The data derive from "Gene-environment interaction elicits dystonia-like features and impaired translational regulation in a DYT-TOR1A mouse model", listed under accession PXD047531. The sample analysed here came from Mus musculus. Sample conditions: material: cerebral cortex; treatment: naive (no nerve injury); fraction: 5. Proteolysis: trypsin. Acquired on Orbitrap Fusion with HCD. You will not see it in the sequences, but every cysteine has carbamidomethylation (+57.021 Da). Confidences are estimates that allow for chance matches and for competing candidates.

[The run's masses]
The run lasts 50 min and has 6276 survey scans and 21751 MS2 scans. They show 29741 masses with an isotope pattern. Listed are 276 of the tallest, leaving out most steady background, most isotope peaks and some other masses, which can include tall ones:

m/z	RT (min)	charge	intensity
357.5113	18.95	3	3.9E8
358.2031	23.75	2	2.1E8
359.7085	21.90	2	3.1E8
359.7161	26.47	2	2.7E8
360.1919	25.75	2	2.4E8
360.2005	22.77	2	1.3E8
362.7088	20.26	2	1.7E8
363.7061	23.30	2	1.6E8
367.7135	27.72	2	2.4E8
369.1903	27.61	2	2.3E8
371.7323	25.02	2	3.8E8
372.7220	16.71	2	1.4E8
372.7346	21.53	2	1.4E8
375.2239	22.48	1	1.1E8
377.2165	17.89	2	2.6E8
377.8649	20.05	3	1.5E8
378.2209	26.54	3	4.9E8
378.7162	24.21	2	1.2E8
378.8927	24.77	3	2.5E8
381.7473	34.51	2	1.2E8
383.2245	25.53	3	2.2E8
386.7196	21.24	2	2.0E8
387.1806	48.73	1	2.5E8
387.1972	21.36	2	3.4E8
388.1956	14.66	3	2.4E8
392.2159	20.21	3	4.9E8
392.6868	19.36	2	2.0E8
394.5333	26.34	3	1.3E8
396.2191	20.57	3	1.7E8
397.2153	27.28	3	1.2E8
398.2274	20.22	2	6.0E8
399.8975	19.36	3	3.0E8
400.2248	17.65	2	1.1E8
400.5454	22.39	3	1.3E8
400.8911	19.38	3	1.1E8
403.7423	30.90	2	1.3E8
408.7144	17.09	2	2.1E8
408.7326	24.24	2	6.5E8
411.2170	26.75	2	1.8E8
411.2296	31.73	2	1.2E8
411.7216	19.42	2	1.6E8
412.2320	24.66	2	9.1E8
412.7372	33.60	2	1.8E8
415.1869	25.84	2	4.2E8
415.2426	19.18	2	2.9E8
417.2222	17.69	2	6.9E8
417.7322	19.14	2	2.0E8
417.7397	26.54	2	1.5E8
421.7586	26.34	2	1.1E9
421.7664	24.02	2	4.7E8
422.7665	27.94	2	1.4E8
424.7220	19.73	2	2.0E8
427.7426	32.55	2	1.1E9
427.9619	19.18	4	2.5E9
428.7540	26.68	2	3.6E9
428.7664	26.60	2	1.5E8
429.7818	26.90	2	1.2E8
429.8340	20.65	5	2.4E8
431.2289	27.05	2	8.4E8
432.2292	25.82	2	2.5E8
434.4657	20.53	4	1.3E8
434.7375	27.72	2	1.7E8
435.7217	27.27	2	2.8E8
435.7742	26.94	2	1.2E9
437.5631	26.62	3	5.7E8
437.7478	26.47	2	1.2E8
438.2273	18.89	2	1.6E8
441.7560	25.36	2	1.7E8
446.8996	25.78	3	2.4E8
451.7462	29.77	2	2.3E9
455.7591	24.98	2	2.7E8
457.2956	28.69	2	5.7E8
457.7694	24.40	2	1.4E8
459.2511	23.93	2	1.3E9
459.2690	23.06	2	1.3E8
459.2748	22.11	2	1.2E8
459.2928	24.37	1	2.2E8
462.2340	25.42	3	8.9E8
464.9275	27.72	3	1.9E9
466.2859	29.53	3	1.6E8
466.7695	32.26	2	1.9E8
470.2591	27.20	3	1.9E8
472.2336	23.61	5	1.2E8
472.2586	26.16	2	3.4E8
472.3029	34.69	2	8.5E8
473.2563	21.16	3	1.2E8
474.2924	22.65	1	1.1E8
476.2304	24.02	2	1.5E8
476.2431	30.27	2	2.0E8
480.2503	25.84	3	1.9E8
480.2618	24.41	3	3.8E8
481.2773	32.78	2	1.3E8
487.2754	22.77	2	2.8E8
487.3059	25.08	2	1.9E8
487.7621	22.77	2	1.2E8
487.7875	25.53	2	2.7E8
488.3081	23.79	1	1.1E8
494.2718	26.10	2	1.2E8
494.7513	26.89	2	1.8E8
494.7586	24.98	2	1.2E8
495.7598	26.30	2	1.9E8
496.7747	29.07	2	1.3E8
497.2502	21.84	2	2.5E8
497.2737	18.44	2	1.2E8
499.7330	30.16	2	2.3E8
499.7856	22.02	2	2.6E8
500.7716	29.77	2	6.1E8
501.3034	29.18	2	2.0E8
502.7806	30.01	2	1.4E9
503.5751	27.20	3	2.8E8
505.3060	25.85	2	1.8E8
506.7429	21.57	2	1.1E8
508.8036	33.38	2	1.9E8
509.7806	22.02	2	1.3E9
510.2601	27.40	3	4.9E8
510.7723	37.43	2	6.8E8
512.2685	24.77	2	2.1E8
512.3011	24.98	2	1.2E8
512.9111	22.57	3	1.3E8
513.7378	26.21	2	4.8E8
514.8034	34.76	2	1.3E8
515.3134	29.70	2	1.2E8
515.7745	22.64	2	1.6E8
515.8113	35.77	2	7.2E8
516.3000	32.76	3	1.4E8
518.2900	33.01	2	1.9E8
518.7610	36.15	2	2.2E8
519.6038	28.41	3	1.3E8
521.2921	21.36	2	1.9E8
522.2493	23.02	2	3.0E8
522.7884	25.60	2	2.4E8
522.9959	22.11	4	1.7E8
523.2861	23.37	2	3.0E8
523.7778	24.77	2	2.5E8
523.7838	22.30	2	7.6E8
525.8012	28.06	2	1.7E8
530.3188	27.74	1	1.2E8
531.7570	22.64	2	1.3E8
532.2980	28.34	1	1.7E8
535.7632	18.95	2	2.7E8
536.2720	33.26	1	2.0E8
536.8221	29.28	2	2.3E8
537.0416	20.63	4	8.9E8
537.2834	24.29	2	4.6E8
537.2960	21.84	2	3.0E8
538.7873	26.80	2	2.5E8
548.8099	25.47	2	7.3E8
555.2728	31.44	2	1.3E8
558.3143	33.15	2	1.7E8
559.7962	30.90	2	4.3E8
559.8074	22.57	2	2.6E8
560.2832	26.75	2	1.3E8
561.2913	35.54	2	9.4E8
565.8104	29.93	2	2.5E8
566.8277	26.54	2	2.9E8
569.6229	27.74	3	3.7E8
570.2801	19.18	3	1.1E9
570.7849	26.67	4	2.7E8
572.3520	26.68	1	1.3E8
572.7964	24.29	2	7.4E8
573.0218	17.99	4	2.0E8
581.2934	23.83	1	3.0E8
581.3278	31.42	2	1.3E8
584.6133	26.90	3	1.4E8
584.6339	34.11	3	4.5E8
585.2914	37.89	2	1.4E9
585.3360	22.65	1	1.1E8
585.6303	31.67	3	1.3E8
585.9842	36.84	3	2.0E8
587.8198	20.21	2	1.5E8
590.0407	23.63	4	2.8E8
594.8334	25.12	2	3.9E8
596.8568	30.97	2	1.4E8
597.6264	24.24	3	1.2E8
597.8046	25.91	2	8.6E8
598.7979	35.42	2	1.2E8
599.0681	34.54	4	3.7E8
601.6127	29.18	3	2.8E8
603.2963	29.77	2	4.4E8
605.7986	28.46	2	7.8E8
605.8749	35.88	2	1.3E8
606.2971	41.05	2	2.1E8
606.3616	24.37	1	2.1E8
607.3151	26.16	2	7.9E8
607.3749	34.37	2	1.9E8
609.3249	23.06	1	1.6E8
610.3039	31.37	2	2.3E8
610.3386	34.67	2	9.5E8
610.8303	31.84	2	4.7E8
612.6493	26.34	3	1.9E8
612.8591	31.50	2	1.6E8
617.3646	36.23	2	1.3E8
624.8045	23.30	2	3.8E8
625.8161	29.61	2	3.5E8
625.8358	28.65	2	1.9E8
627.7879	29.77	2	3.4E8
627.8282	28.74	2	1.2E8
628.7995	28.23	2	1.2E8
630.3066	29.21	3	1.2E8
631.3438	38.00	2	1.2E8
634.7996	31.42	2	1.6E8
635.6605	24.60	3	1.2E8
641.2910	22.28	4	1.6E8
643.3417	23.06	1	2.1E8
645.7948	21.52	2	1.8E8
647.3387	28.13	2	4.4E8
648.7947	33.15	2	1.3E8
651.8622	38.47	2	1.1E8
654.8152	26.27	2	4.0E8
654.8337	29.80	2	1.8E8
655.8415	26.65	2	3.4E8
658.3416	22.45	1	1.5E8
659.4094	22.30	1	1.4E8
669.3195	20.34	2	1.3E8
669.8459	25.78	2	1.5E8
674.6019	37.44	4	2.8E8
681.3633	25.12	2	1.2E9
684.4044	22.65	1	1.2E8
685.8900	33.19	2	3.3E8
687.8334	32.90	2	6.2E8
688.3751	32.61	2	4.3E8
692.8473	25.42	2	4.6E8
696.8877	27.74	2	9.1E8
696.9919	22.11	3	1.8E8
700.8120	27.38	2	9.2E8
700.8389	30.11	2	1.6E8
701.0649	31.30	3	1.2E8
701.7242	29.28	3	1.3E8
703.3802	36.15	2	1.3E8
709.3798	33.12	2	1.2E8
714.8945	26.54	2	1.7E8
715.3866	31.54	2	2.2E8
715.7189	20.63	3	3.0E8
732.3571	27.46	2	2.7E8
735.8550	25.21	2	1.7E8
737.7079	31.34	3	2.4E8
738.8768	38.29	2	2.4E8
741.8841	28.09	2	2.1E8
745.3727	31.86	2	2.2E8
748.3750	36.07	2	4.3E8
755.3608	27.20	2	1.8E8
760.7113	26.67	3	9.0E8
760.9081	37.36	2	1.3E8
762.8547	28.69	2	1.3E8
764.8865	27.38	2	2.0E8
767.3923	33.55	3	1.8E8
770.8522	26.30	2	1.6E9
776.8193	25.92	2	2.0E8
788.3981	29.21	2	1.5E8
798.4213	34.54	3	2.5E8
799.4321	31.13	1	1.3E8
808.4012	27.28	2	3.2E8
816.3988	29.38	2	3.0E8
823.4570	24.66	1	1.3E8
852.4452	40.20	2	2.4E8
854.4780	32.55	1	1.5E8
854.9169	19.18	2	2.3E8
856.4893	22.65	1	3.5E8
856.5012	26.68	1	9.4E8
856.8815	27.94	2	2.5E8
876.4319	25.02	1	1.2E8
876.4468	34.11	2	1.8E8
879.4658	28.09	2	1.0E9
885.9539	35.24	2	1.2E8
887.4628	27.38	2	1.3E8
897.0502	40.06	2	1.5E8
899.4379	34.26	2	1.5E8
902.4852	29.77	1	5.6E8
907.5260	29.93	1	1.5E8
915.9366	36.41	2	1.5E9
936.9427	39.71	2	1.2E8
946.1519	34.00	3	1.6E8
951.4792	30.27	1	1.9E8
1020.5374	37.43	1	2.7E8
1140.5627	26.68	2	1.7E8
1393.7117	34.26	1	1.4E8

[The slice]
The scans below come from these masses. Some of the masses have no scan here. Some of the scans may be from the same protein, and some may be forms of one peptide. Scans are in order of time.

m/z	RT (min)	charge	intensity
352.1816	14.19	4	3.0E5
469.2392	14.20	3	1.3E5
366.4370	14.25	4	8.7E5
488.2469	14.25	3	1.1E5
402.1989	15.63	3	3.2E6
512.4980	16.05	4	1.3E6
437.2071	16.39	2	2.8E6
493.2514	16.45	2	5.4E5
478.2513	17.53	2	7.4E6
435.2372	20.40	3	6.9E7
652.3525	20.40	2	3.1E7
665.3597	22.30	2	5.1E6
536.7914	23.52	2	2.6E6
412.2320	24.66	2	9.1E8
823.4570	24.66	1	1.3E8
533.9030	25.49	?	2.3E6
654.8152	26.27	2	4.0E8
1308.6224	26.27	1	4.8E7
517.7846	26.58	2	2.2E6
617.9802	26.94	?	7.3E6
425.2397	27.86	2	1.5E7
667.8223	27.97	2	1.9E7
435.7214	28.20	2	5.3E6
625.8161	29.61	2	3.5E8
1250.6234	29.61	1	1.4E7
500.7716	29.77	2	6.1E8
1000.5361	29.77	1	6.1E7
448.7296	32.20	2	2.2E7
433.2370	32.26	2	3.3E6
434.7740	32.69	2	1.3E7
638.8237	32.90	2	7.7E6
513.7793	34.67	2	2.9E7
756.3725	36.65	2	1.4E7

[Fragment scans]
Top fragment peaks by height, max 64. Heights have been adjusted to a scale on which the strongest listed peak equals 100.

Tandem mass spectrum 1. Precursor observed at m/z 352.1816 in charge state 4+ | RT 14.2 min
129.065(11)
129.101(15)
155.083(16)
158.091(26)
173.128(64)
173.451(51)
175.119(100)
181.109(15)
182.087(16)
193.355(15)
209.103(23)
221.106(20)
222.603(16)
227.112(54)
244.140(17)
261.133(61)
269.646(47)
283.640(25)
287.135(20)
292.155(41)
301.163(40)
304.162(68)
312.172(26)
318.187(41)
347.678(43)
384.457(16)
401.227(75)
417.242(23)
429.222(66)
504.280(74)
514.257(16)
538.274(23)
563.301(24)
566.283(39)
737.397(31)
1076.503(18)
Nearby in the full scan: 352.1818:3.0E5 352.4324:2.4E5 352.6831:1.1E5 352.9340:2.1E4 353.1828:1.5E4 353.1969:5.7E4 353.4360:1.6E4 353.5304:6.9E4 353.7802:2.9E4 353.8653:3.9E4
Best candidate: SRGQHQAHSLER (prob. 99%)
Source protein: Myelin proteolipid protein (Plp1, P60202)
Annotation:
  158.09 y1-NH3+
  175.12 y1+
  181.11 internal AH-CO
  209.10 internal AH
  227.11 b2-NH3+
  244.14 b2+
  283.64 b5++
  287.14 y2-NH3+
  301.16 b3+
  304.16 y2+
  312.17 y5-H2O++
  347.68 b6++
  401.23 a4+
  417.24 y3+
  429.22 b4+
  504.28 y4+
  566.28 b5+

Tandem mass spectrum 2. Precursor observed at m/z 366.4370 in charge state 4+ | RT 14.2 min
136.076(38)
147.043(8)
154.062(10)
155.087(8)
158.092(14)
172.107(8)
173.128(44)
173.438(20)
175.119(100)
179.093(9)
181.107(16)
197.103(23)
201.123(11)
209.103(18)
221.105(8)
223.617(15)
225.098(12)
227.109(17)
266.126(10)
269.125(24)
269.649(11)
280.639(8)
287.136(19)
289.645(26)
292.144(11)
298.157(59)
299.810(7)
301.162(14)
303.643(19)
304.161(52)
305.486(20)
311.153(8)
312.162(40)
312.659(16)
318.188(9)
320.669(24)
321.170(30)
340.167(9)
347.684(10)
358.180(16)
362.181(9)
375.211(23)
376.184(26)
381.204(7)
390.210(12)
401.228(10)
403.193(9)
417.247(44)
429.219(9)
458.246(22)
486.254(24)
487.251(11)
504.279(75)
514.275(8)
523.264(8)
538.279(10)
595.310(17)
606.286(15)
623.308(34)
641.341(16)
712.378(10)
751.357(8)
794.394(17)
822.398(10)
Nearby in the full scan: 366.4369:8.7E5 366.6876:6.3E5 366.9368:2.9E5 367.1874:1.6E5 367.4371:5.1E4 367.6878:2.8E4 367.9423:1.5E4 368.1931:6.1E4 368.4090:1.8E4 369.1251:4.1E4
Against scan 1, this peptide measures about 57.02 Da heavier. Recurring here: that scan's y1+, y2+, y3+ and y4+. Shifted by that mass, divided by the ion's charge: that scan's b2+ to 301.16 (b3+ here), b3+ to 358.18 (b4+ here), b5+ to 623.31 (b6+ here), b6++ to 376.18 (b7++ here).
Best candidate: GSRGQHQAHSLER (prob. 99%)
Source protein: Myelin proteolipid protein (Plp1, P60202)
Annotation:
  158.09 y1-NH3+
  173.13 internal SL-CO
  175.12 y1+
  181.11 internal AH-CO
  197.10 internal HS-CO
  201.12 internal SL
  209.10 internal AH
  225.10 internal HS
  266.13 internal QH
  287.14 y2-NH3+
  301.16 b3+
  303.64 b6-NH3++
  304.16 y2+
  312.16 y5-H2O++
  312.66 y5-NH3++
  321.17 y5++
  340.17 b4-H2O+
  347.68 y6-H2O++
  358.18 b4+
  362.18 parent-NH3++++
  376.18 b7++
  403.19 b8-NH3++
  417.25 y3+
  429.22 internal SRGQ
  487.25 y4-NH3+
  504.28 y4+
  595.31 a6+
  623.31 b6+
  641.34 y5+
  712.38 y6+
  751.36 b7+
  822.40 b8+

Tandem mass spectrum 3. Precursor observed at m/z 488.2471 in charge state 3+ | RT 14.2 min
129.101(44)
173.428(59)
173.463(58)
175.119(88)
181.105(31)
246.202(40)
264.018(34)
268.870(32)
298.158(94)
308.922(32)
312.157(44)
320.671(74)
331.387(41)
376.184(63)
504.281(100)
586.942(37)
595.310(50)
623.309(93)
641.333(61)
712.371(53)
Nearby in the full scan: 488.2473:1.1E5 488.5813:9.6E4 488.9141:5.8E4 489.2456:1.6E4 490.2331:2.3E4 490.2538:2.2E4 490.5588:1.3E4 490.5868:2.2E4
Same neutral mass as scan 2, in a different charge state and at about the same time. Recurring here: scan 2's b6+, b7++, y1+, y4+, y5+ and y6+.
Best candidate: GSRGQHQAHSLER (prob. 90%)
Source protein: Myelin proteolipid protein (Plp1, P60202)
Annotation:
  175.12 y1+
  312.16 b6++
  376.18 b7++
  504.28 y4+
  595.31 a6+
  623.31 b6+
  641.33 y5+
  712.37 y6+

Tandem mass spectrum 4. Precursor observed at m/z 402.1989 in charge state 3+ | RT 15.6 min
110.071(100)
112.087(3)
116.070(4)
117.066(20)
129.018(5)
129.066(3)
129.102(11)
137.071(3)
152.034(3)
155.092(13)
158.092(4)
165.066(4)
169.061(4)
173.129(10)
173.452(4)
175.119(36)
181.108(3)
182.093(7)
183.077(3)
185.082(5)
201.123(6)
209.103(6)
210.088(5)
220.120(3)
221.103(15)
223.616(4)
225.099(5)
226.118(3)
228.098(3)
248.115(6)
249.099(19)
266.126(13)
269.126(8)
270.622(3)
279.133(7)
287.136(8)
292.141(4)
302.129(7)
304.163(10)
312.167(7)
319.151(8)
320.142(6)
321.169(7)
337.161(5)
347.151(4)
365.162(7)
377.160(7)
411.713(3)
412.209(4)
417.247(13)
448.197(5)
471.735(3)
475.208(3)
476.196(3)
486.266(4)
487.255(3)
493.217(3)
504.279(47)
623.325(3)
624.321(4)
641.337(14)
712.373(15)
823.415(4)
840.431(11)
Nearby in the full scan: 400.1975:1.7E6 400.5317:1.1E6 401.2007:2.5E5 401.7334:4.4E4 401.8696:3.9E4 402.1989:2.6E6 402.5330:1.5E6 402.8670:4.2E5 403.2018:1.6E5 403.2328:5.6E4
Compared with scan 1, the neutral mass is about 201.12 Da lighter. Shared peaks include that scan's y1+, y2+, y3+ and y4+. Shifted by that mass: scan 1's b4+ to 228.10 (b2+ here), b5+ to 365.16 (b3+ here).
Best candidate: (+42.01)-GQHQAHSLER (prob. 85%)
Source protein: Myelin proteolipid protein (Plp1, P60202)
Annotation:
  110.07 H immonium
  112.09 R-NH3 immonium
  158.09 y1-NH3+
  173.13 internal SL-CO
  175.12 y1+
  181.11 internal AH-CO
  201.12 internal SL
  209.10 internal AH
  210.09 b2-H2O+
  225.10 internal HS
  228.10 b2+
  266.13 internal QH
  287.14 y2-NH3+
  304.16 y2+
  312.17 y5-H2O++
  321.17 y5++
  337.16 a3+
  347.15 b3-H2O+
  365.16 b3+
  411.71 y7-H2O++
  412.21 y7-NH3++
  417.25 y3+
  475.21 b4-H2O+
  486.27 y4-H2O+
  487.26 y4-NH3+
  493.22 b4+
  504.28 y4+
  623.33 y5-H2O+
  641.34 y5+
  712.37 y6+
  823.42 y7-NH3+
  840.43 y7+

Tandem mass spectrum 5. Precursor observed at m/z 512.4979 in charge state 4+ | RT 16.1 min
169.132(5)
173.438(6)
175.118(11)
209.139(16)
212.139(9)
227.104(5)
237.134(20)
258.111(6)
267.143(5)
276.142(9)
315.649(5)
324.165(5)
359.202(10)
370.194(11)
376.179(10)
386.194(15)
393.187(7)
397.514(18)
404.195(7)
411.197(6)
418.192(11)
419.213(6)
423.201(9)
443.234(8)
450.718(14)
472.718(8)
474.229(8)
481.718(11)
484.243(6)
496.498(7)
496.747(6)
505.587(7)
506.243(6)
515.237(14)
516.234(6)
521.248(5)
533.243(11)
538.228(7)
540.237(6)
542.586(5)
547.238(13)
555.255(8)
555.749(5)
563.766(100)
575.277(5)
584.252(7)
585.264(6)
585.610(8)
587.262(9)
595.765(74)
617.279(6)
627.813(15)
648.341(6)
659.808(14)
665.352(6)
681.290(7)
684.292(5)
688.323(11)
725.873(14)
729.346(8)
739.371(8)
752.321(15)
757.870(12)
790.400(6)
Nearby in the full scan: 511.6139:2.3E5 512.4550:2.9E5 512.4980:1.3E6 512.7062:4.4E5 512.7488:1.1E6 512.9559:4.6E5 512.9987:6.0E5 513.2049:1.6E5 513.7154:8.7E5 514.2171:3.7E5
Best candidate: M(+15.99)KQEPVKPEEGRDM(+15.99)ANR (prob. 99%)
Source protein: Transforming protein RhoA (Rhoa, Q9QUI0)
Annotation:
  175.12 y1+
  212.14 b2-CH4SO+
  276.14 b2+
  315.65 b5++
  386.19 y7-CH4SO++
  397.51 y10+++
  404.20 b3+
  418.19 y7++
  443.23 y4-CH4SO+
  484.24 internal KPEE
  496.50 parent-CH4SO++++
  496.75 parent-CH4SO++++ isotope
  505.59 y13+++
  515.24 b4-H2O+
  533.24 b4+
  538.23 y9-H2O++
  547.24 y9++
  563.77 y10-CH4SO++
  587.26 y10-NH3++
  595.77 y10++
  627.81 y11-CH4SO++
  659.81 y11++
  684.29 internal PEEGRD
  725.87 y13-CH4SO++
  729.35 b6+
  757.87 y13++

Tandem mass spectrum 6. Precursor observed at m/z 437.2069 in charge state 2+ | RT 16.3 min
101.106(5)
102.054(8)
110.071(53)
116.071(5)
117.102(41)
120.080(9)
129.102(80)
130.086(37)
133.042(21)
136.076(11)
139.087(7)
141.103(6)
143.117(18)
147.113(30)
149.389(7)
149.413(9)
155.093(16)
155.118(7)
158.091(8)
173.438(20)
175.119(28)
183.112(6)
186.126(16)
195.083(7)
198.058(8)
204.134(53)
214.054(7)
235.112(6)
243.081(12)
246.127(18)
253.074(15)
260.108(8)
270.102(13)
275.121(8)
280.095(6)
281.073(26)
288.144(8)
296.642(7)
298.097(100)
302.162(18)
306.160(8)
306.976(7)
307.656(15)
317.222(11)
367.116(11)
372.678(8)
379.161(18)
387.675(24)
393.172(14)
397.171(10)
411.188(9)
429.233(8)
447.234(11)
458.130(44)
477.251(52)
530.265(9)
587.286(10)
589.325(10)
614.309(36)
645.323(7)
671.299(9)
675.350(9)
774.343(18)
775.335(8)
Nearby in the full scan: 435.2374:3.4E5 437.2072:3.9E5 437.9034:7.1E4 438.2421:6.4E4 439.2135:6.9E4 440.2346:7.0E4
Best candidate: VCHCLGK (prob. 99%)
Source protein: Myelin proteolipid protein (Plp1, P60202)
Annotation:
  110.07 H immonium
  129.10 y1-H2O+
  130.09 y1-NH3+
  133.04 C(cam) immonium
  147.11 y1+
  186.13 y2-H2O+
  204.13 y2+
  260.11 b2+
  270.10 b4-H2O++
  307.66 y5++
  317.22 y3+
  379.16 b3-H2O+
  387.68 y6++
  397.17 b3+
  458.13 internal CHC
  477.25 y4+
  614.31 y5+
  774.34 y6+

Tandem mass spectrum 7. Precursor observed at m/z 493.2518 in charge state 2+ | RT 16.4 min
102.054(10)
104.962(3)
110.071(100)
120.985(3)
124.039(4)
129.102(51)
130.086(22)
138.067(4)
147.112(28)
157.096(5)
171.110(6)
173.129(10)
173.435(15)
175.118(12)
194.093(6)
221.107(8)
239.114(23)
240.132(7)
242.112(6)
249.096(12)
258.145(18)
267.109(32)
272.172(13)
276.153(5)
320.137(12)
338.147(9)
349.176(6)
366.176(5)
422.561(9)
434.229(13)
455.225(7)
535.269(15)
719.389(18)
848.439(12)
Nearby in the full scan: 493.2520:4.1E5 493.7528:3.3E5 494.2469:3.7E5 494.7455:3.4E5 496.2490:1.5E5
Best candidate: HEALTGTEK (prob. 99%)
Source protein: Myelin proteolipid protein (Plp1, P60202)
Annotation:
  102.05 E immonium
  110.07 H immonium
  129.10 y1-H2O+
  130.09 y1-NH3+
  147.11 y1+
  239.11 a2+
  249.10 b2-H2O+
  258.15 y2-H2O+
  267.11 b2+
  276.15 y2+
  320.14 b3-H2O+
  338.15 b3+
  434.23 y4+
  535.27 y5+
  719.39 y7+
  848.44 y8+

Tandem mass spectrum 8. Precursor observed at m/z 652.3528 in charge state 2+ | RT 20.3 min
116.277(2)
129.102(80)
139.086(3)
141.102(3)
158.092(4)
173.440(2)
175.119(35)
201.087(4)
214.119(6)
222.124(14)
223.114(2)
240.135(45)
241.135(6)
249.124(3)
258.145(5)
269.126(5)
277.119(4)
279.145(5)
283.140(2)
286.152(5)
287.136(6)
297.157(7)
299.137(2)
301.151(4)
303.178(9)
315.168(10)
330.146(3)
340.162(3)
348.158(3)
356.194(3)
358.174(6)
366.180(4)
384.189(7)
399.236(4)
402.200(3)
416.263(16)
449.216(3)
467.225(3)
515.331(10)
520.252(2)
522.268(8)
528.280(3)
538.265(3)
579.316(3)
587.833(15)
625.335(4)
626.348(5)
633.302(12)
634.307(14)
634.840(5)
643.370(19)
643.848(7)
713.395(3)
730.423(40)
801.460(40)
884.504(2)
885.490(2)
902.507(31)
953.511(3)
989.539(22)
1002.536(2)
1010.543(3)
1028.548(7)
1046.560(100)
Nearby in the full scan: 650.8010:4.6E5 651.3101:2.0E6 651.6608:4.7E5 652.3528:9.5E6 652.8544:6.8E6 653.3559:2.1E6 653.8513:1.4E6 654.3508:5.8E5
Best candidate: EKGSTASQVLQR (prob. 99%)
Source protein: Solute carrier family 25 member 3 (Slc25a3, Q8VEM8)
Annotation:
  158.09 y1-NH3+
  175.12 y1+
  240.14 b2-H2O+
  258.15 b2+
  269.13 internal ASQ-H2O
  286.15 y2-NH3+
  287.14 internal ASQ
  297.16 b3-H2O+
  303.18 y2+
  315.17 b3+
  384.19 b4-H2O+
  399.24 y3-NH3+
  402.20 b4+
  416.26 y3+
  515.33 y4+
  579.32 y11-NH3++
  587.83 y11++
  713.40 y6-NH3+
  730.42 y6+
  801.46 y7+
  884.50 y8-H2O+
  902.51 y8+
  989.54 y9+
  1028.55 y10-H2O+
  1046.56 y10+

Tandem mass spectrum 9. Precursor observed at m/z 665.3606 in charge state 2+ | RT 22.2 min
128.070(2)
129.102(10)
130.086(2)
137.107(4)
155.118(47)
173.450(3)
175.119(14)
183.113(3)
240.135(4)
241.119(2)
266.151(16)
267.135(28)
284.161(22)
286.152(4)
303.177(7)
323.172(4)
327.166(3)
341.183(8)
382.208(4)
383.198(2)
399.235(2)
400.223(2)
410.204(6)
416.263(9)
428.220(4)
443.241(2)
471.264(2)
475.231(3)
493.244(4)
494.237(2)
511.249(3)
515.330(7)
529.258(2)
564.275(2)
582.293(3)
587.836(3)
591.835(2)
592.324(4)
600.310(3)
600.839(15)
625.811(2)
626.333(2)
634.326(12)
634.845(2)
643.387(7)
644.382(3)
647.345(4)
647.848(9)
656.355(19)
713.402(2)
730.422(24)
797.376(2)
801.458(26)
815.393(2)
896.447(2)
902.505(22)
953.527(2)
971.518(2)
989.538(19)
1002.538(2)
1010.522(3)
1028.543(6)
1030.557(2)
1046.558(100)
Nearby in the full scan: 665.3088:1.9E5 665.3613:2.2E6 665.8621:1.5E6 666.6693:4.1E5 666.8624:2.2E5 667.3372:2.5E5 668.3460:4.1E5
Compared with scan 8, the neutral mass is about 26.02 Da heavier. Recurring here: scan 8's y3+, y4+, y6+, y7+, y8+, y9+, y10+ and y11++. Moved by the same mass: scan 8's b2+ to 284.16, b3+ to 341.18, b4+ to 428.22.
Best candidate: (+26.02)-EKGSTASQVLQR (prob. 85%)
Source protein: Solute carrier family 25 member 3 (Slc25a3, Q8VEM8)
Annotation:
  128.07 a1+
  175.12 y1+
  266.15 b2-H2O+
  267.14 b2-NH3+
  284.16 b2+
  286.15 y2-NH3+
  303.18 y2+
  323.17 b3-H2O+
  341.18 b3+
  399.24 y3-NH3+
  400.22 a4+
  410.20 b4-H2O+
  416.26 y3+
  428.22 b4+
  443.24 y8-NH3++
  511.25 b5-H2O+
  515.33 y4+
  529.26 b5+
  582.29 b6-H2O+
  587.84 y11++
  643.39 y5+
  656.36 parent-H2O++
  713.40 y6-NH3+
  730.42 y6+
  797.38 b8-H2O+
  801.46 y7+
  815.39 b8+
  896.45 b9-H2O+
  902.51 y8+
  971.52 y9-H2O+
  989.54 y9+
  1010.52 b10-NH3+
  1028.54 y10-H2O+
  1046.56 y10+

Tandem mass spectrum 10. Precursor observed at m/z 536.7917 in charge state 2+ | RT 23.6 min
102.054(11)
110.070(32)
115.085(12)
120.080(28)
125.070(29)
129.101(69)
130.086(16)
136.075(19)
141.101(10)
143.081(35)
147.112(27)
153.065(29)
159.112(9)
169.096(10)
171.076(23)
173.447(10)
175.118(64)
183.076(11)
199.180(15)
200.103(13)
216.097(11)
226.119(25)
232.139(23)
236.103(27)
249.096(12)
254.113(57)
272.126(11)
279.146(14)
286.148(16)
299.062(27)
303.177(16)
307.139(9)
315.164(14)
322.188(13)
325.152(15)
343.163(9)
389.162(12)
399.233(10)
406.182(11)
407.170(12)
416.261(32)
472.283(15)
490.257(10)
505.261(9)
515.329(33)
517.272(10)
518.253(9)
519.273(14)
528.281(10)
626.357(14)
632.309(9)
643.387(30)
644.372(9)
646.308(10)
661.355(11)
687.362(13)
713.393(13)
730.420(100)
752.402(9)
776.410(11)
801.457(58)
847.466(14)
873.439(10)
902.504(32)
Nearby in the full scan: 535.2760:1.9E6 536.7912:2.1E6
Relative to scan 9, this peptide measures about 257.14 Da lighter. Recurring here: that scan's y1+, y2+, y3+, y4+, y5+, y6+, y7+ and y8+. Shifted by that mass: that scan's b4+ to 171.08 (b2+ here), b5+ to 272.13 (b3+ here).
Best candidate: (+26.02)-GSTASQVLQR (prob. 90%)
Source protein: Solute carrier family 25 member 3 (Slc25a3, Q8VEM8)
Annotation:
  143.08 a2+
  153.07 b2-H2O+
  171.08 b2+
  175.12 y1+
  216.10 internal SQ
  254.11 b3-H2O+
  272.13 b3+
  286.15 y2-NH3+
  303.18 y2+
  315.16 a4+
  325.15 b4-H2O+
  343.16 b4+
  399.23 y3-NH3+
  416.26 y3+
  515.33 y4+
  528.28 parent-NH3++
  626.36 y5-NH3+
  643.39 y5+
  713.39 y6-NH3+
  730.42 y6+
  801.46 y7+
  902.50 y8+

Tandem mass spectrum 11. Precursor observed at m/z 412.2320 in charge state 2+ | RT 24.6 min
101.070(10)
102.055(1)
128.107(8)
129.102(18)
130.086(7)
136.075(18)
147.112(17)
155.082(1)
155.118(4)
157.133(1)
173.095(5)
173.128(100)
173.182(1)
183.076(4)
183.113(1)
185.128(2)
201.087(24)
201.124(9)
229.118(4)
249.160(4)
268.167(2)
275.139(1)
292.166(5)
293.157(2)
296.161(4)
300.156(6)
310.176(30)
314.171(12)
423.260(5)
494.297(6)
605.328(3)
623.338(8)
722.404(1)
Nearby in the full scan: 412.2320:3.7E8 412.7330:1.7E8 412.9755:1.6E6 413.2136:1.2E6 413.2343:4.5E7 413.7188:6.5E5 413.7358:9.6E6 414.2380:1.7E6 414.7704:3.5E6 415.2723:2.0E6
Best candidate: TVEALYK (prob. 99%)
Source protein: Solute carrier family 25 member 3 (Slc25a3, Q8VEM8)
Annotation:
  102.06 E immonium
  129.10 y1-H2O+
  130.09 y1-NH3+
  136.08 Y immonium
  147.11 y1+
  157.13 internal AL-CO
  173.13 a2+
  183.08 internal EA-H2O
  183.11 b2-H2O+
  185.13 internal AL
  201.09 internal EA
  201.12 b2+
  229.12 internal VE
  292.17 y2-H2O+
  296.16 internal EAL-H2O
  300.16 internal VEA
  310.18 y2+
  314.17 internal EAL
  423.26 y3+
  494.30 y4+
  605.33 y5-H2O+
  623.34 y5+
  722.40 y6+

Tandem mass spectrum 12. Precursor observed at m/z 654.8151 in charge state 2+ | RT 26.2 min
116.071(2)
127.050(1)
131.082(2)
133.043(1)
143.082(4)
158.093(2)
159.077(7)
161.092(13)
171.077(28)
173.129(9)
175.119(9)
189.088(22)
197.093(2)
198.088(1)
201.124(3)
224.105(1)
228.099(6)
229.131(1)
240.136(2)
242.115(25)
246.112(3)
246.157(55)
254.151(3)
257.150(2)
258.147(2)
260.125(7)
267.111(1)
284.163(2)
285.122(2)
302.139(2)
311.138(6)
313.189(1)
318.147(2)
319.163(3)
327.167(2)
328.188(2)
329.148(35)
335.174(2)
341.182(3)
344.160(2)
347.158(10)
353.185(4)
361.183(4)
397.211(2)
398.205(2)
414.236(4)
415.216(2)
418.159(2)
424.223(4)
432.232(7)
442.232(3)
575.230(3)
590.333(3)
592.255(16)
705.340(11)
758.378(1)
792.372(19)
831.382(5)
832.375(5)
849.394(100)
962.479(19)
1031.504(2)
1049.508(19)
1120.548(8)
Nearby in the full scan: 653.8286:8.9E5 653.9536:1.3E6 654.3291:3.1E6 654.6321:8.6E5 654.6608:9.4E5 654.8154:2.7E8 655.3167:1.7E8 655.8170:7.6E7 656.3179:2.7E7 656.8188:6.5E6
Best candidate: TSASIGSLCADAR (prob. 99%)
Source protein: Myelin proteolipid protein (Plp1, P60202)
Annotation:
  131.08 internal SA-CO
  133.04 C(cam) immonium
  158.09 y1-NH3+
  159.08 internal SA
  161.09 a2+
  171.08 b2-H2O+
  173.13 internal SI-CO
  175.12 y1+
  189.09 b2+
  201.12 internal SI
  228.10 internal SAS-H2O
  229.13 y2-NH3+
  240.14 internal SIG-H2O
  242.12 b3-H2O+
  246.11 internal SAS
  246.16 y2+
  258.15 internal SIG
  260.13 b3+
  319.16 a4+
  329.15 b4-H2O+
  344.16 y3-NH3+
  347.16 b4+
  361.18 y3+
  442.23 b5-H2O+
  575.23 y5-NH3+
  592.26 y5+
  705.34 y6+
  792.37 y7+
  831.38 y8-H2O+
  849.39 y8+
  962.48 y9+
  1031.50 y10-H2O+
  1049.51 y10+
  1120.55 y11+

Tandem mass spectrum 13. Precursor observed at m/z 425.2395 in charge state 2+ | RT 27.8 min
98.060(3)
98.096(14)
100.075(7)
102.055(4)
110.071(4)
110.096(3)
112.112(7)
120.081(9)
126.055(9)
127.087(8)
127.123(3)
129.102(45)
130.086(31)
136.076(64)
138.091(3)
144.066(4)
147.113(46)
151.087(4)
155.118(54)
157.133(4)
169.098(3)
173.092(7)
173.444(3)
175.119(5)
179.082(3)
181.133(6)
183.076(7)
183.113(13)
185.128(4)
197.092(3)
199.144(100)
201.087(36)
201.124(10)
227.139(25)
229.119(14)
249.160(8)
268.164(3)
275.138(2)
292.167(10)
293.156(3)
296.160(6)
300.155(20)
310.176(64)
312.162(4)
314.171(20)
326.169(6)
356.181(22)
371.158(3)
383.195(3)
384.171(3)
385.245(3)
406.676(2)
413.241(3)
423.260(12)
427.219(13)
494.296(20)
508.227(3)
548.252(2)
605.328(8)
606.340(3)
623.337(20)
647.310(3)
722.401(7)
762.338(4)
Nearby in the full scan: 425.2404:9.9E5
Relative to scan 11, the neutral mass is about 26.01 Da heavier. The peaks in common include that scan's y1+, y2+, y3+, y4+ and y5+. Moved by the same mass: that scan's b2+ to 227.14.
Best candidate: (+26.02)-TVEALYK (prob. 90%)
Source protein: Solute carrier family 25 member 3 (Slc25a3, Q8VEM8)
Annotation:
  100.08 a1+
  102.06 E immonium
  129.10 y1-H2O+
  130.09 y1-NH3+
  136.08 Y immonium
  147.11 y1+
  157.13 internal AL-CO
  173.09 internal EA-CO
  183.08 internal EA-H2O
  185.13 internal AL
  199.14 a2+
  201.09 internal EA
  201.12 internal VE-CO
  227.14 b2+
  229.12 internal VE
  292.17 y2-H2O+
  296.16 internal EAL-H2O
  300.16 internal VEA
  310.18 y2+
  314.17 internal EAL
  356.18 b3+
  413.24 internal VEAL
  423.26 y3+
  427.22 b4+
  494.30 y4+
  605.33 y5-H2O+
  623.34 y5+

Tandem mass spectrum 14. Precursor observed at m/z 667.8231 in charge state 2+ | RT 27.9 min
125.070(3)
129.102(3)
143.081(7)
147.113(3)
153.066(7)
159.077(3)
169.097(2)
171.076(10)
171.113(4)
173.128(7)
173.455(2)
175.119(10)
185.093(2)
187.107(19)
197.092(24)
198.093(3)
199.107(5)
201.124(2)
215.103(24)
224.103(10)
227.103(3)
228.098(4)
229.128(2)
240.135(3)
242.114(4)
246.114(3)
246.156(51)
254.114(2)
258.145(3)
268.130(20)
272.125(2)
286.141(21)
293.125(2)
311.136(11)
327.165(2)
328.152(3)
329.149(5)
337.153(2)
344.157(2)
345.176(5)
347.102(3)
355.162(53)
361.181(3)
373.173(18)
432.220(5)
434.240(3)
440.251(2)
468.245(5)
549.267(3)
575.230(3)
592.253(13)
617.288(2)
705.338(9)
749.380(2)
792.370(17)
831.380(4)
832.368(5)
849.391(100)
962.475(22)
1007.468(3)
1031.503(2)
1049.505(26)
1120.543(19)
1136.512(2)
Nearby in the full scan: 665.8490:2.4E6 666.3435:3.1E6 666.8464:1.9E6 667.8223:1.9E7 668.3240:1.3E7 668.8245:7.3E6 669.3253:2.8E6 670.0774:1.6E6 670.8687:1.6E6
Relative to scan 12, this peptide measures about 26.02 Da heavier. The peaks in common include scan 12's y3+, y5+, y6+, y7+, y8+, y9+, y10+ and y11+. Shifted by that mass: that scan's b2+ to 215.10, b3+ to 286.14, b4+ to 373.17.
Best candidate: (+26.02)-TSASIGSLCADAR (prob. 85%)
Source protein: Myelin proteolipid protein (Plp1, P60202)
Annotation:
  159.08 internal SA
  171.11 internal IG
  173.13 internal SI-CO
  175.12 y1+
  187.11 a2+
  197.09 b2-H2O+
  198.09 b2-H2O+ isotope
  201.12 internal SI
  215.10 b2+
  229.13 y2-NH3+
  246.16 y2+
  258.15 a3+
  268.13 b3-H2O+
  286.14 b3+
  344.16 y3-NH3+
  345.18 a4+
  347.10 internal CAD
  355.16 b4-H2O+
  361.18 y3+
  373.17 b4+
  432.22 y4+
  468.25 b5-H2O+
  575.23 y5-NH3+
  592.25 y5+
  705.34 y6+
  792.37 y7+
  831.38 y8-H2O+
  832.37 y8-NH3+
  849.39 y8+
  962.48 y9+
  1031.50 y10-H2O+
  1049.51 y10+
  1120.54 y11+

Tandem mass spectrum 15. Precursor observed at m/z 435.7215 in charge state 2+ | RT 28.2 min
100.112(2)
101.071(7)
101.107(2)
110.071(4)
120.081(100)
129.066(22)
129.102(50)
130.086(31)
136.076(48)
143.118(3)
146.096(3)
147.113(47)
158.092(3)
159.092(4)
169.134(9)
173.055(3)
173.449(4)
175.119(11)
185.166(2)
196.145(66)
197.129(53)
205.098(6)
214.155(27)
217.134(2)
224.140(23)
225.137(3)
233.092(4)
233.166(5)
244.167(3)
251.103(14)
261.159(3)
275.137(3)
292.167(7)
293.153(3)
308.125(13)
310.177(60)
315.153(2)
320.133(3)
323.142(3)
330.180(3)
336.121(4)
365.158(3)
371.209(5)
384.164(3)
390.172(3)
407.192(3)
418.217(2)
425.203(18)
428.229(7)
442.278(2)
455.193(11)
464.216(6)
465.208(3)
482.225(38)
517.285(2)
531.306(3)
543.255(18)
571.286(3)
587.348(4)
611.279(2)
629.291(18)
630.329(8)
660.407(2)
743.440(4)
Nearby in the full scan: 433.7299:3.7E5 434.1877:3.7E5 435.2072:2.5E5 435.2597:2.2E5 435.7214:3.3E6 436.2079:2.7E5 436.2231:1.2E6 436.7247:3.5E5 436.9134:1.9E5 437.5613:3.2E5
Best candidate: QIFGDYK (prob. 99%)
Source protein: Myelin proteolipid protein (Plp1, P60202)
Annotation:
  101.07 a1+
  101.11 K immonium
  120.08 F immonium
  129.10 y1-H2O+
  130.09 y1-NH3+
  136.08 Y immonium
  147.11 y1+
  173.06 internal GD
  205.10 internal FG
  214.16 a2+
  224.14 b2-H2O+
  233.17 internal IF-CO
  261.16 internal IF
  292.17 y2-H2O+
  293.15 y2-NH3+
  310.18 y2+
  315.15 y5++
  336.12 internal GDY
  371.21 b3-H2O+
  407.19 y3-H2O+
  425.20 y3+
  428.23 b4-H2O+
  464.22 y4-H2O+
  482.23 y4+
  543.26 b5-H2O+
  611.28 y5-H2O+
  629.29 y5+

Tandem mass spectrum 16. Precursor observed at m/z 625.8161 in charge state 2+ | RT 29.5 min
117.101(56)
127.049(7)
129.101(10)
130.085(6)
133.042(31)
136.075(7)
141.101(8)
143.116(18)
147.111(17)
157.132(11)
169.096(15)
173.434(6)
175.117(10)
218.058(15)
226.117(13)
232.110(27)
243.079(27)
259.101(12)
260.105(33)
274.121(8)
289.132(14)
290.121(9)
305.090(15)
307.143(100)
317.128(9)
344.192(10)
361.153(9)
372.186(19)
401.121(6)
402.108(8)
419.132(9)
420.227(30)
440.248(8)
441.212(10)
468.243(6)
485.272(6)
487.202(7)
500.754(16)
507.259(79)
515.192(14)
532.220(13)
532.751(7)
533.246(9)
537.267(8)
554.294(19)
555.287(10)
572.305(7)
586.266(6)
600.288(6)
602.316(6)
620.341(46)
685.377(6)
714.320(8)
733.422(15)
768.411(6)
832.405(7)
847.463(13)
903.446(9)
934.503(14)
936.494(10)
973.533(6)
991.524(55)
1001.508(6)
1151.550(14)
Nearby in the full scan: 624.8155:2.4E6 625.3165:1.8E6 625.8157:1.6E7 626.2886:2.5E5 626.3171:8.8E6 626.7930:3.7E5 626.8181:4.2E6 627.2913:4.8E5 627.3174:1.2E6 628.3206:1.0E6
Best candidate: VCGSNLLSICK (prob. 99%)
Source protein: Myelin proteolipid protein (Plp1, P60202)
Annotation:
  129.10 y1-H2O+
  130.09 y1-NH3+
  133.04 C(cam) immonium
  147.11 y1+
  218.06 internal CG
  232.11 a2+
  259.10 internal GSN
  260.11 b2+
  274.12 internal IC
  289.13 a3+
  290.12 y2-NH3+
  305.09 internal CGS
  307.14 y2+
  317.13 b3+
  361.15 internal SIC
  372.19 internal GSNL
  419.13 internal CGSN
  420.23 y3+
  507.26 y4+
  620.34 y5+
  733.42 y6+
  847.46 y7+
  934.50 y8+
  991.52 y9+
  1151.55 y10+

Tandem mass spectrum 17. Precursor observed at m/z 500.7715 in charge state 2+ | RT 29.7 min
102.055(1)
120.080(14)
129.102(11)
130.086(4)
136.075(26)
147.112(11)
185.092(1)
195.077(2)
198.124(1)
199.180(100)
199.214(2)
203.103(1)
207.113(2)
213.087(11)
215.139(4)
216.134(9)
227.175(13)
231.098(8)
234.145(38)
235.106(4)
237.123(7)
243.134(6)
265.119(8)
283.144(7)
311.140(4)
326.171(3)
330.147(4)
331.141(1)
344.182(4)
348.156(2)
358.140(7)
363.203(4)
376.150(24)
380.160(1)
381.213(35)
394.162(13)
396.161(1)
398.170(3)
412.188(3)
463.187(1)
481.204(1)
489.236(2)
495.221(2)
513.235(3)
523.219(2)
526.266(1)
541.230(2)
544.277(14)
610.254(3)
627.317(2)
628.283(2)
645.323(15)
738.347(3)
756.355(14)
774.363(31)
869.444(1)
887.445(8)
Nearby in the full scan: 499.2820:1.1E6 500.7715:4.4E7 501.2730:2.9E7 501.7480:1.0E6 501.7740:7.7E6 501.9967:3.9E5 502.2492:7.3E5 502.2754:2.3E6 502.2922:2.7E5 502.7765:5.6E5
Best candidate: LIETYFSK (prob. 99%)
Source protein: Myelin proteolipid protein (Plp1, P60202)
Annotation:
  102.06 E immonium
  120.08 F immonium
  129.10 y1-H2O+
  130.09 y1-NH3+
  136.08 Y immonium
  147.11 y1+
  199.18 a2+
  203.10 internal ET-CO
  207.11 internal FS-CO
  213.09 internal ET-H2O
  215.14 internal IE-CO
  216.13 y2-H2O+
  227.18 b2+
  231.10 internal ET
  234.15 y2+
  235.11 internal FS
  237.12 internal TY-CO
  243.13 internal IE
  265.12 internal TY
  283.14 internal YF-CO
  311.14 internal YF
  326.17 internal IET-H2O
  344.18 internal IET
  363.20 y3-H2O+
  376.15 internal ETY-H2O
  380.16 internal YFS-H2O
  381.21 y3+
  394.16 internal ETY
  398.17 internal YFS
  412.19 internal TYF
  526.27 y4-H2O+
  541.23 internal ETYF
  544.28 y4+
  627.32 y5-H2O+
  645.32 y5+
  756.36 y6-H2O+
  774.36 y6+
  869.44 y7-H2O+
  887.45 y7+

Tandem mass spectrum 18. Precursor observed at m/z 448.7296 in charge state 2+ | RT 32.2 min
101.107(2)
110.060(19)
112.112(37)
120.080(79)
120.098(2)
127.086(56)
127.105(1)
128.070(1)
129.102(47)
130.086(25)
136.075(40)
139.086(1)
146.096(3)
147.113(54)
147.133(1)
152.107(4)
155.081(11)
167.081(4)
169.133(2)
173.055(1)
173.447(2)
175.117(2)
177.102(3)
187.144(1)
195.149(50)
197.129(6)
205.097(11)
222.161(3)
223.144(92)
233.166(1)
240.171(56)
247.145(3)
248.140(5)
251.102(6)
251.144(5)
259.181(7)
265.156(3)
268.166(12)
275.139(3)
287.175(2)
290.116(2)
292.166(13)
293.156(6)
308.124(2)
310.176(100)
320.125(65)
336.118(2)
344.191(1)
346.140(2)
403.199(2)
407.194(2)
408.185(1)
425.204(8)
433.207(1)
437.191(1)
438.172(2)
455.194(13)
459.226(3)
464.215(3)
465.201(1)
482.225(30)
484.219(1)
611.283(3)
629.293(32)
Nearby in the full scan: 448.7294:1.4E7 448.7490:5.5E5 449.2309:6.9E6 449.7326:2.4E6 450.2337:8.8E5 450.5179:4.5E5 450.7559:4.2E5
Relative to scan 15, this peptide measures about 26.02 Da heavier. Recurring here: that scan's y1+, y2+, y3+, y4+ and y5+.
Best candidate: (+26.02)-QIFGDYK (prob. 90%)
Source protein: Myelin proteolipid protein (Plp1, P60202)
Annotation:
  101.11 K immonium
  120.08 F immonium
  127.09 a1+
  129.10 y1-H2O+
  130.09 y1-NH3+
  136.08 Y immonium
  147.11 y1+
  155.08 b1+
  173.06 internal GD
  177.10 internal FG-CO
  205.10 internal FG
  240.17 a2+
  268.17 b2+
  292.17 y2-H2O+
  310.18 y2+
  320.13 internal FGD
  336.12 internal GDY
  407.19 y3-H2O+
  425.20 y3+
  433.21 internal IFGD
  464.22 y4-H2O+
  465.20 y4-NH3+
  482.23 y4+
  611.28 y5-H2O+
  629.29 y5+

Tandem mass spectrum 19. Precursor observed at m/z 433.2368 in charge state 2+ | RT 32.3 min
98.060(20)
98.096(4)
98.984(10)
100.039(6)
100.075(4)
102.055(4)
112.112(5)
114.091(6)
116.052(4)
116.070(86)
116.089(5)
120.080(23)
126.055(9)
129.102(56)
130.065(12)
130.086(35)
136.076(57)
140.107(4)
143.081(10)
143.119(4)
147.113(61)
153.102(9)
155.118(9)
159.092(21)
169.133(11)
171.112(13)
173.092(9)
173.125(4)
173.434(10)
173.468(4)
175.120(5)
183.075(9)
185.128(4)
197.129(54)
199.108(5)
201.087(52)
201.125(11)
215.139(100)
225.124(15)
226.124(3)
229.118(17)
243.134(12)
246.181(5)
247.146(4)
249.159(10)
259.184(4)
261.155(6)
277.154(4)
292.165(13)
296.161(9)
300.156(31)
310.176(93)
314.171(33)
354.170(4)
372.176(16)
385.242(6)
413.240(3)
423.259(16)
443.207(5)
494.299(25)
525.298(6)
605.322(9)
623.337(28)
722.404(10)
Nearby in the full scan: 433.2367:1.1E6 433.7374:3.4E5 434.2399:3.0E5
Relative to scan 11, this peptide measures about 42.01 Da heavier. Recurring here: that scan's y1+, y2+, y3+, y4+, y5+ and y6+. Shifted by that mass: scan 11's b2+ to 243.13.
Best candidate: (+42.01)-TVEALYK (prob. 90%)
Source protein: Solute carrier family 25 member 3 (Slc25a3, Q8VEM8)
Annotation:
  102.06 E immonium
  116.07 a1+
  129.10 y1-H2O+
  130.09 y1-NH3+
  136.08 Y immonium
  147.11 y1+
  173.09 internal EA-CO
  183.08 internal EA-H2O
  185.13 internal AL
  201.09 internal EA
  201.13 internal VE-CO
  215.14 a2+
  225.12 b2-H2O+
  229.12 internal VE
  243.13 b2+
  249.16 internal LY-CO
  277.15 internal LY
  292.17 y2-H2O+
  296.16 internal EAL-H2O
  300.16 internal VEA
  310.18 y2+
  314.17 internal EAL
  354.17 b3-H2O+
  372.18 b3+
  413.24 internal VEAL
  423.26 y3+
  443.21 b4+
  494.30 y4+
  605.32 y5-H2O+
  623.34 y5+
  722.40 y6+

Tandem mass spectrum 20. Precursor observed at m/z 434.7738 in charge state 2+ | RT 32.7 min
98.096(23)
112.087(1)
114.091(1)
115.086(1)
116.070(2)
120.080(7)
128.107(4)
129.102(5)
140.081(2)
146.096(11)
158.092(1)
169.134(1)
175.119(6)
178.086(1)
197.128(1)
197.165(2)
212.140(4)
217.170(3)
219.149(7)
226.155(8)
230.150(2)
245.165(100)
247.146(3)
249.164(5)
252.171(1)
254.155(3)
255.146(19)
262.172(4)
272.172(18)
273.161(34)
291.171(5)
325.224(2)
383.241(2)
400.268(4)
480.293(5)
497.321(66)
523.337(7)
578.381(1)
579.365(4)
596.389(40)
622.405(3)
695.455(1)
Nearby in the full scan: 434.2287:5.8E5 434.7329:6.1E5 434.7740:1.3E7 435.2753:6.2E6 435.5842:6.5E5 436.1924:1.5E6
Best candidate: (+26.02)-FVVPKPR (prob. 85%)
Source protein: Solute carrier family 25 member 3 (Slc25a3, Q8VEM8)
Annotation:
  112.09 R-NH3 immonium
  120.08 F immonium
  146.10 a1+
  158.09 y1-NH3+
  169.13 internal VP-CO
  175.12 y1+
  197.13 internal VP
  226.16 internal PK
  245.17 a2+
  249.16 y4++
  272.17 y2+
  273.16 b2+
  325.22 internal VPK
  383.24 y3-NH3+
  400.27 y3+
  480.29 y4-NH3+
  497.32 y4+
  579.37 b5-H2O+
  596.39 y5+
  695.46 y6+

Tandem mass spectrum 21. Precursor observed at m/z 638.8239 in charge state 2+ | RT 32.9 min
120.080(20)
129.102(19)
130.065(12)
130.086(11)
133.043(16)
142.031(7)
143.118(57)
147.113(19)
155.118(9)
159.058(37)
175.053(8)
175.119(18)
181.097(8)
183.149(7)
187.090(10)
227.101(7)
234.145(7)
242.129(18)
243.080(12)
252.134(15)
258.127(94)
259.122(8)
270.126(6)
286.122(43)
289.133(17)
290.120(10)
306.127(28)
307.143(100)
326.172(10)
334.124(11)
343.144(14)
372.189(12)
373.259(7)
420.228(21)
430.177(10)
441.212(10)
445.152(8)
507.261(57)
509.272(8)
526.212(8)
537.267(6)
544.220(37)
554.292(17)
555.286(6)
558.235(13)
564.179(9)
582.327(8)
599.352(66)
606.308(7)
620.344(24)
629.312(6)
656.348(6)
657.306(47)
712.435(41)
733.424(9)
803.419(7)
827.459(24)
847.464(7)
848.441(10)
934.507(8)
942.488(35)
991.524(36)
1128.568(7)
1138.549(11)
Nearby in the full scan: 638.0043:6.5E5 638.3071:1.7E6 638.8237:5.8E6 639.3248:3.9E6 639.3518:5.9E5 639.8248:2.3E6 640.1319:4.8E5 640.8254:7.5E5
Relative to scan 16, the neutral mass is about 26.02 Da heavier. The peaks in common include scan 16's y2+, y3+, y4+, y5+, y6+, y7+, y8+ and y9+. Shifted by that mass: scan 16's b2+ to 286.12, b3+ to 343.14.
Best candidate: (+26.02)-VCGSNLLSICK (prob. 90%)
Source protein: Myelin proteolipid protein (Plp1, P60202)
Annotation:
  129.10 y1-H2O+
  130.09 y1-NH3+
  133.04 C(cam) immonium
  147.11 y1+
  258.13 a2+
  286.12 b2+
  289.13 y2-H2O+
  290.12 y2-NH3+
  307.14 y2+
  343.14 b3+
  372.19 internal GSNL
  420.23 y3+
  430.18 b4+
  507.26 y4+
  526.21 b5-H2O+
  544.22 b5+
  620.34 y5+
  629.31 a6+
  657.31 b6+
  733.42 y6+
  847.46 y7+
  934.51 y8+
  991.52 y9+

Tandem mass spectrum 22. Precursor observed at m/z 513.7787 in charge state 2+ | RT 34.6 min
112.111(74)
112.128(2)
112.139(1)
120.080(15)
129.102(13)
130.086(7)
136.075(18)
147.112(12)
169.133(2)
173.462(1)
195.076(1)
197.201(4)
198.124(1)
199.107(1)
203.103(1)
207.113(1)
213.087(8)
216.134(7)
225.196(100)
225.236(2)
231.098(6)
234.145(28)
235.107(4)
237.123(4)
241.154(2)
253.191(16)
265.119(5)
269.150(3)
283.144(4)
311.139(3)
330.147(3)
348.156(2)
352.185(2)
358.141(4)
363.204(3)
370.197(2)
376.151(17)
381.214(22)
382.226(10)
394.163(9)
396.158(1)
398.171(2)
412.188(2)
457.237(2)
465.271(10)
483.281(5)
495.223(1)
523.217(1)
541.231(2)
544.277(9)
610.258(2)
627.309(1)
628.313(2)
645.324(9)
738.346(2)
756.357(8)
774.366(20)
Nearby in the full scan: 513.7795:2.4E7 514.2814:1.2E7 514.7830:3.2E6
Relative to scan 17, the neutral mass is about 26.01 Da heavier. The peaks in common include that scan's y1+, y2+, y3+, y4+, y5+ and y6+. Shifted by that mass: that scan's b2+ to 253.19.
Best candidate: (+26.02)-LIETYFSK (prob. 85%)
Source protein: Myelin proteolipid protein (Plp1, P60202)
Annotation:
  112.11 a1+
  120.08 F immonium
  129.10 y1-H2O+
  130.09 y1-NH3+
  136.08 Y immonium
  147.11 y1+
  203.10 internal ET-CO
  207.11 internal FS-CO
  213.09 internal ET-H2O
  216.13 y2-H2O+
  225.20 a2+
  231.10 internal ET
  234.15 y2+
  235.11 internal FS
  237.12 internal TY-CO
  253.19 b2+
  265.12 internal TY
  283.14 internal YF-CO
  311.14 internal YF
  363.20 y3-H2O+
  376.15 internal ETY-H2O
  381.21 y3+
  394.16 internal ETY
  398.17 internal YFS
  412.19 internal TYF
  465.27 b4-H2O+
  483.28 b4+
  541.23 internal ETYF
  544.28 y4+
  627.31 y5-H2O+
  645.32 y5+
  756.36 y6-H2O+
  774.37 y6+

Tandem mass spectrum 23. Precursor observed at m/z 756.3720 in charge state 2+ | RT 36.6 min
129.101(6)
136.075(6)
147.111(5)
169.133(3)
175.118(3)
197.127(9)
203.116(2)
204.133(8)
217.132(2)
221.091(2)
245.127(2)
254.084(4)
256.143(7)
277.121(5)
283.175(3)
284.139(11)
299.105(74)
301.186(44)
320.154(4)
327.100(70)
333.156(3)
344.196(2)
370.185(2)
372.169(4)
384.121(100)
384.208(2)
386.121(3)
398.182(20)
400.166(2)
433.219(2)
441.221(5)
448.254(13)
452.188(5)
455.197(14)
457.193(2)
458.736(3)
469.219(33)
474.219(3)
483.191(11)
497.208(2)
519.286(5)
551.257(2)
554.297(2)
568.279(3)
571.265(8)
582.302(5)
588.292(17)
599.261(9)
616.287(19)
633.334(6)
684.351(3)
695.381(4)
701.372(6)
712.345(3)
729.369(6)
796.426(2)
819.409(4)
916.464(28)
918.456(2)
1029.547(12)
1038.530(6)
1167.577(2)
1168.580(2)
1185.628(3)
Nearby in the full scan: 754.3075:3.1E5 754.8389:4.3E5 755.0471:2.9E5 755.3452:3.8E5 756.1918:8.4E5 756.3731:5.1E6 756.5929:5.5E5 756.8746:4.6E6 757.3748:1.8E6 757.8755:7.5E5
Best candidate: M(+31.99)YGVLPWNAFPGK (prob. 85%)
Source protein: Myelin proteolipid protein (Plp1, P60202)
Annotation:
  129.10 y1-H2O+
  136.08 Y immonium
  147.11 y1+
  204.13 y2+
  217.13 internal FP-CO
  221.09 internal YG
  245.13 internal FP
  256.14 internal PW-CO
  283.18 y3-H2O+
  284.14 internal PW
  299.11 a2+
  301.19 y3+
  327.10 b2+
  333.16 internal NAF
  384.12 b3+
  398.18 internal PWN
  448.25 y4+
  455.20 a4+
  458.74 y8++
  469.22 internal PWNA
  483.19 b4+
  519.29 y5+
  616.29 internal PWNAF
  633.33 y6+
  819.41 y7+
  916.46 y8+
  1029.55 y9+
  1185.63 y11+

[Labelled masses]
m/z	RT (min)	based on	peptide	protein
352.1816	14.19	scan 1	SRGQHQAHSLER	Plp1
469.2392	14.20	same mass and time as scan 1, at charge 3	SRGQHQAHSLER	Plp1
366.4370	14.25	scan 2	GSRGQHQAHSLER	Plp1
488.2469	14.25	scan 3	GSRGQHQAHSLER	Plp1
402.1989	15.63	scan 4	(+42.01)-GQHQAHSLER	Plp1
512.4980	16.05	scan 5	M(+15.99)KQEPVKPEEGRDM(+15.99)ANR	Rhoa
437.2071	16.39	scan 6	VCHCLGK	Plp1
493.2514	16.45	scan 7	HEALTGTEK	Plp1
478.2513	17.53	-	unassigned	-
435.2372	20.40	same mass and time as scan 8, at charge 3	EKGSTASQVLQR	Slc25a3
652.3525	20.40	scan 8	EKGSTASQVLQR	Slc25a3
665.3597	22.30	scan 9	(+26.02)-EKGSTASQVLQR	Slc25a3
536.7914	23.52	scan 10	(+26.02)-GSTASQVLQR	Slc25a3
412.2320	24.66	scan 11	TVEALYK	Slc25a3
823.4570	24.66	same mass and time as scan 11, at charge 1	TVEALYK	Slc25a3
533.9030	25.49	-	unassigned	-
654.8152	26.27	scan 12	TSASIGSLCADAR	Plp1
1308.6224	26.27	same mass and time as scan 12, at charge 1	TSASIGSLCADAR	Plp1
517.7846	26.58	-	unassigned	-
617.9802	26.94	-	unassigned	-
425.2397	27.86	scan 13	(+26.02)-TVEALYK	Slc25a3
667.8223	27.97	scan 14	(+26.02)-TSASIGSLCADAR	Plp1
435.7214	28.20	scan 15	QIFGDYK	Plp1
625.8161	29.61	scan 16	VCGSNLLSICK	Plp1
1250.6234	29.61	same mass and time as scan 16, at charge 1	VCGSNLLSICK	Plp1
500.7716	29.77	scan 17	LIETYFSK	Plp1
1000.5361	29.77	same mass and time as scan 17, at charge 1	LIETYFSK	Plp1
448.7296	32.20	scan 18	(+26.02)-QIFGDYK	Plp1
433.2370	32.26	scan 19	(+42.01)-TVEALYK	Slc25a3
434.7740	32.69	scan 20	(+26.02)-FVVPKPR	Slc25a3
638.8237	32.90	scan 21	(+26.02)-VCGSNLLSICK	Plp1
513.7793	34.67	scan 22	(+26.02)-LIETYFSK	Plp1
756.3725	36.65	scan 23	M(+31.99)YGVLPWNAFPGK	Plp1

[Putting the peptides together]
- Scans 1, 2, 3, 4, 6, 7, 12, 14, 15, 16, 17, 18, 21, 22 and 23: 10 peptides of Myelin proteolipid protein (Plp1, P60202). These scans cover residues 37-53, 99-105, 125-144 and 193-229 of its 277 residues.
- Scans 8, 9, 10, 11, 13, 19 and 20: 4 peptides of Solute carrier family 25 member 3 (Slc25a3, Q8VEM8). These scans cover residues 236-249 and 289-300 of its 357 residues.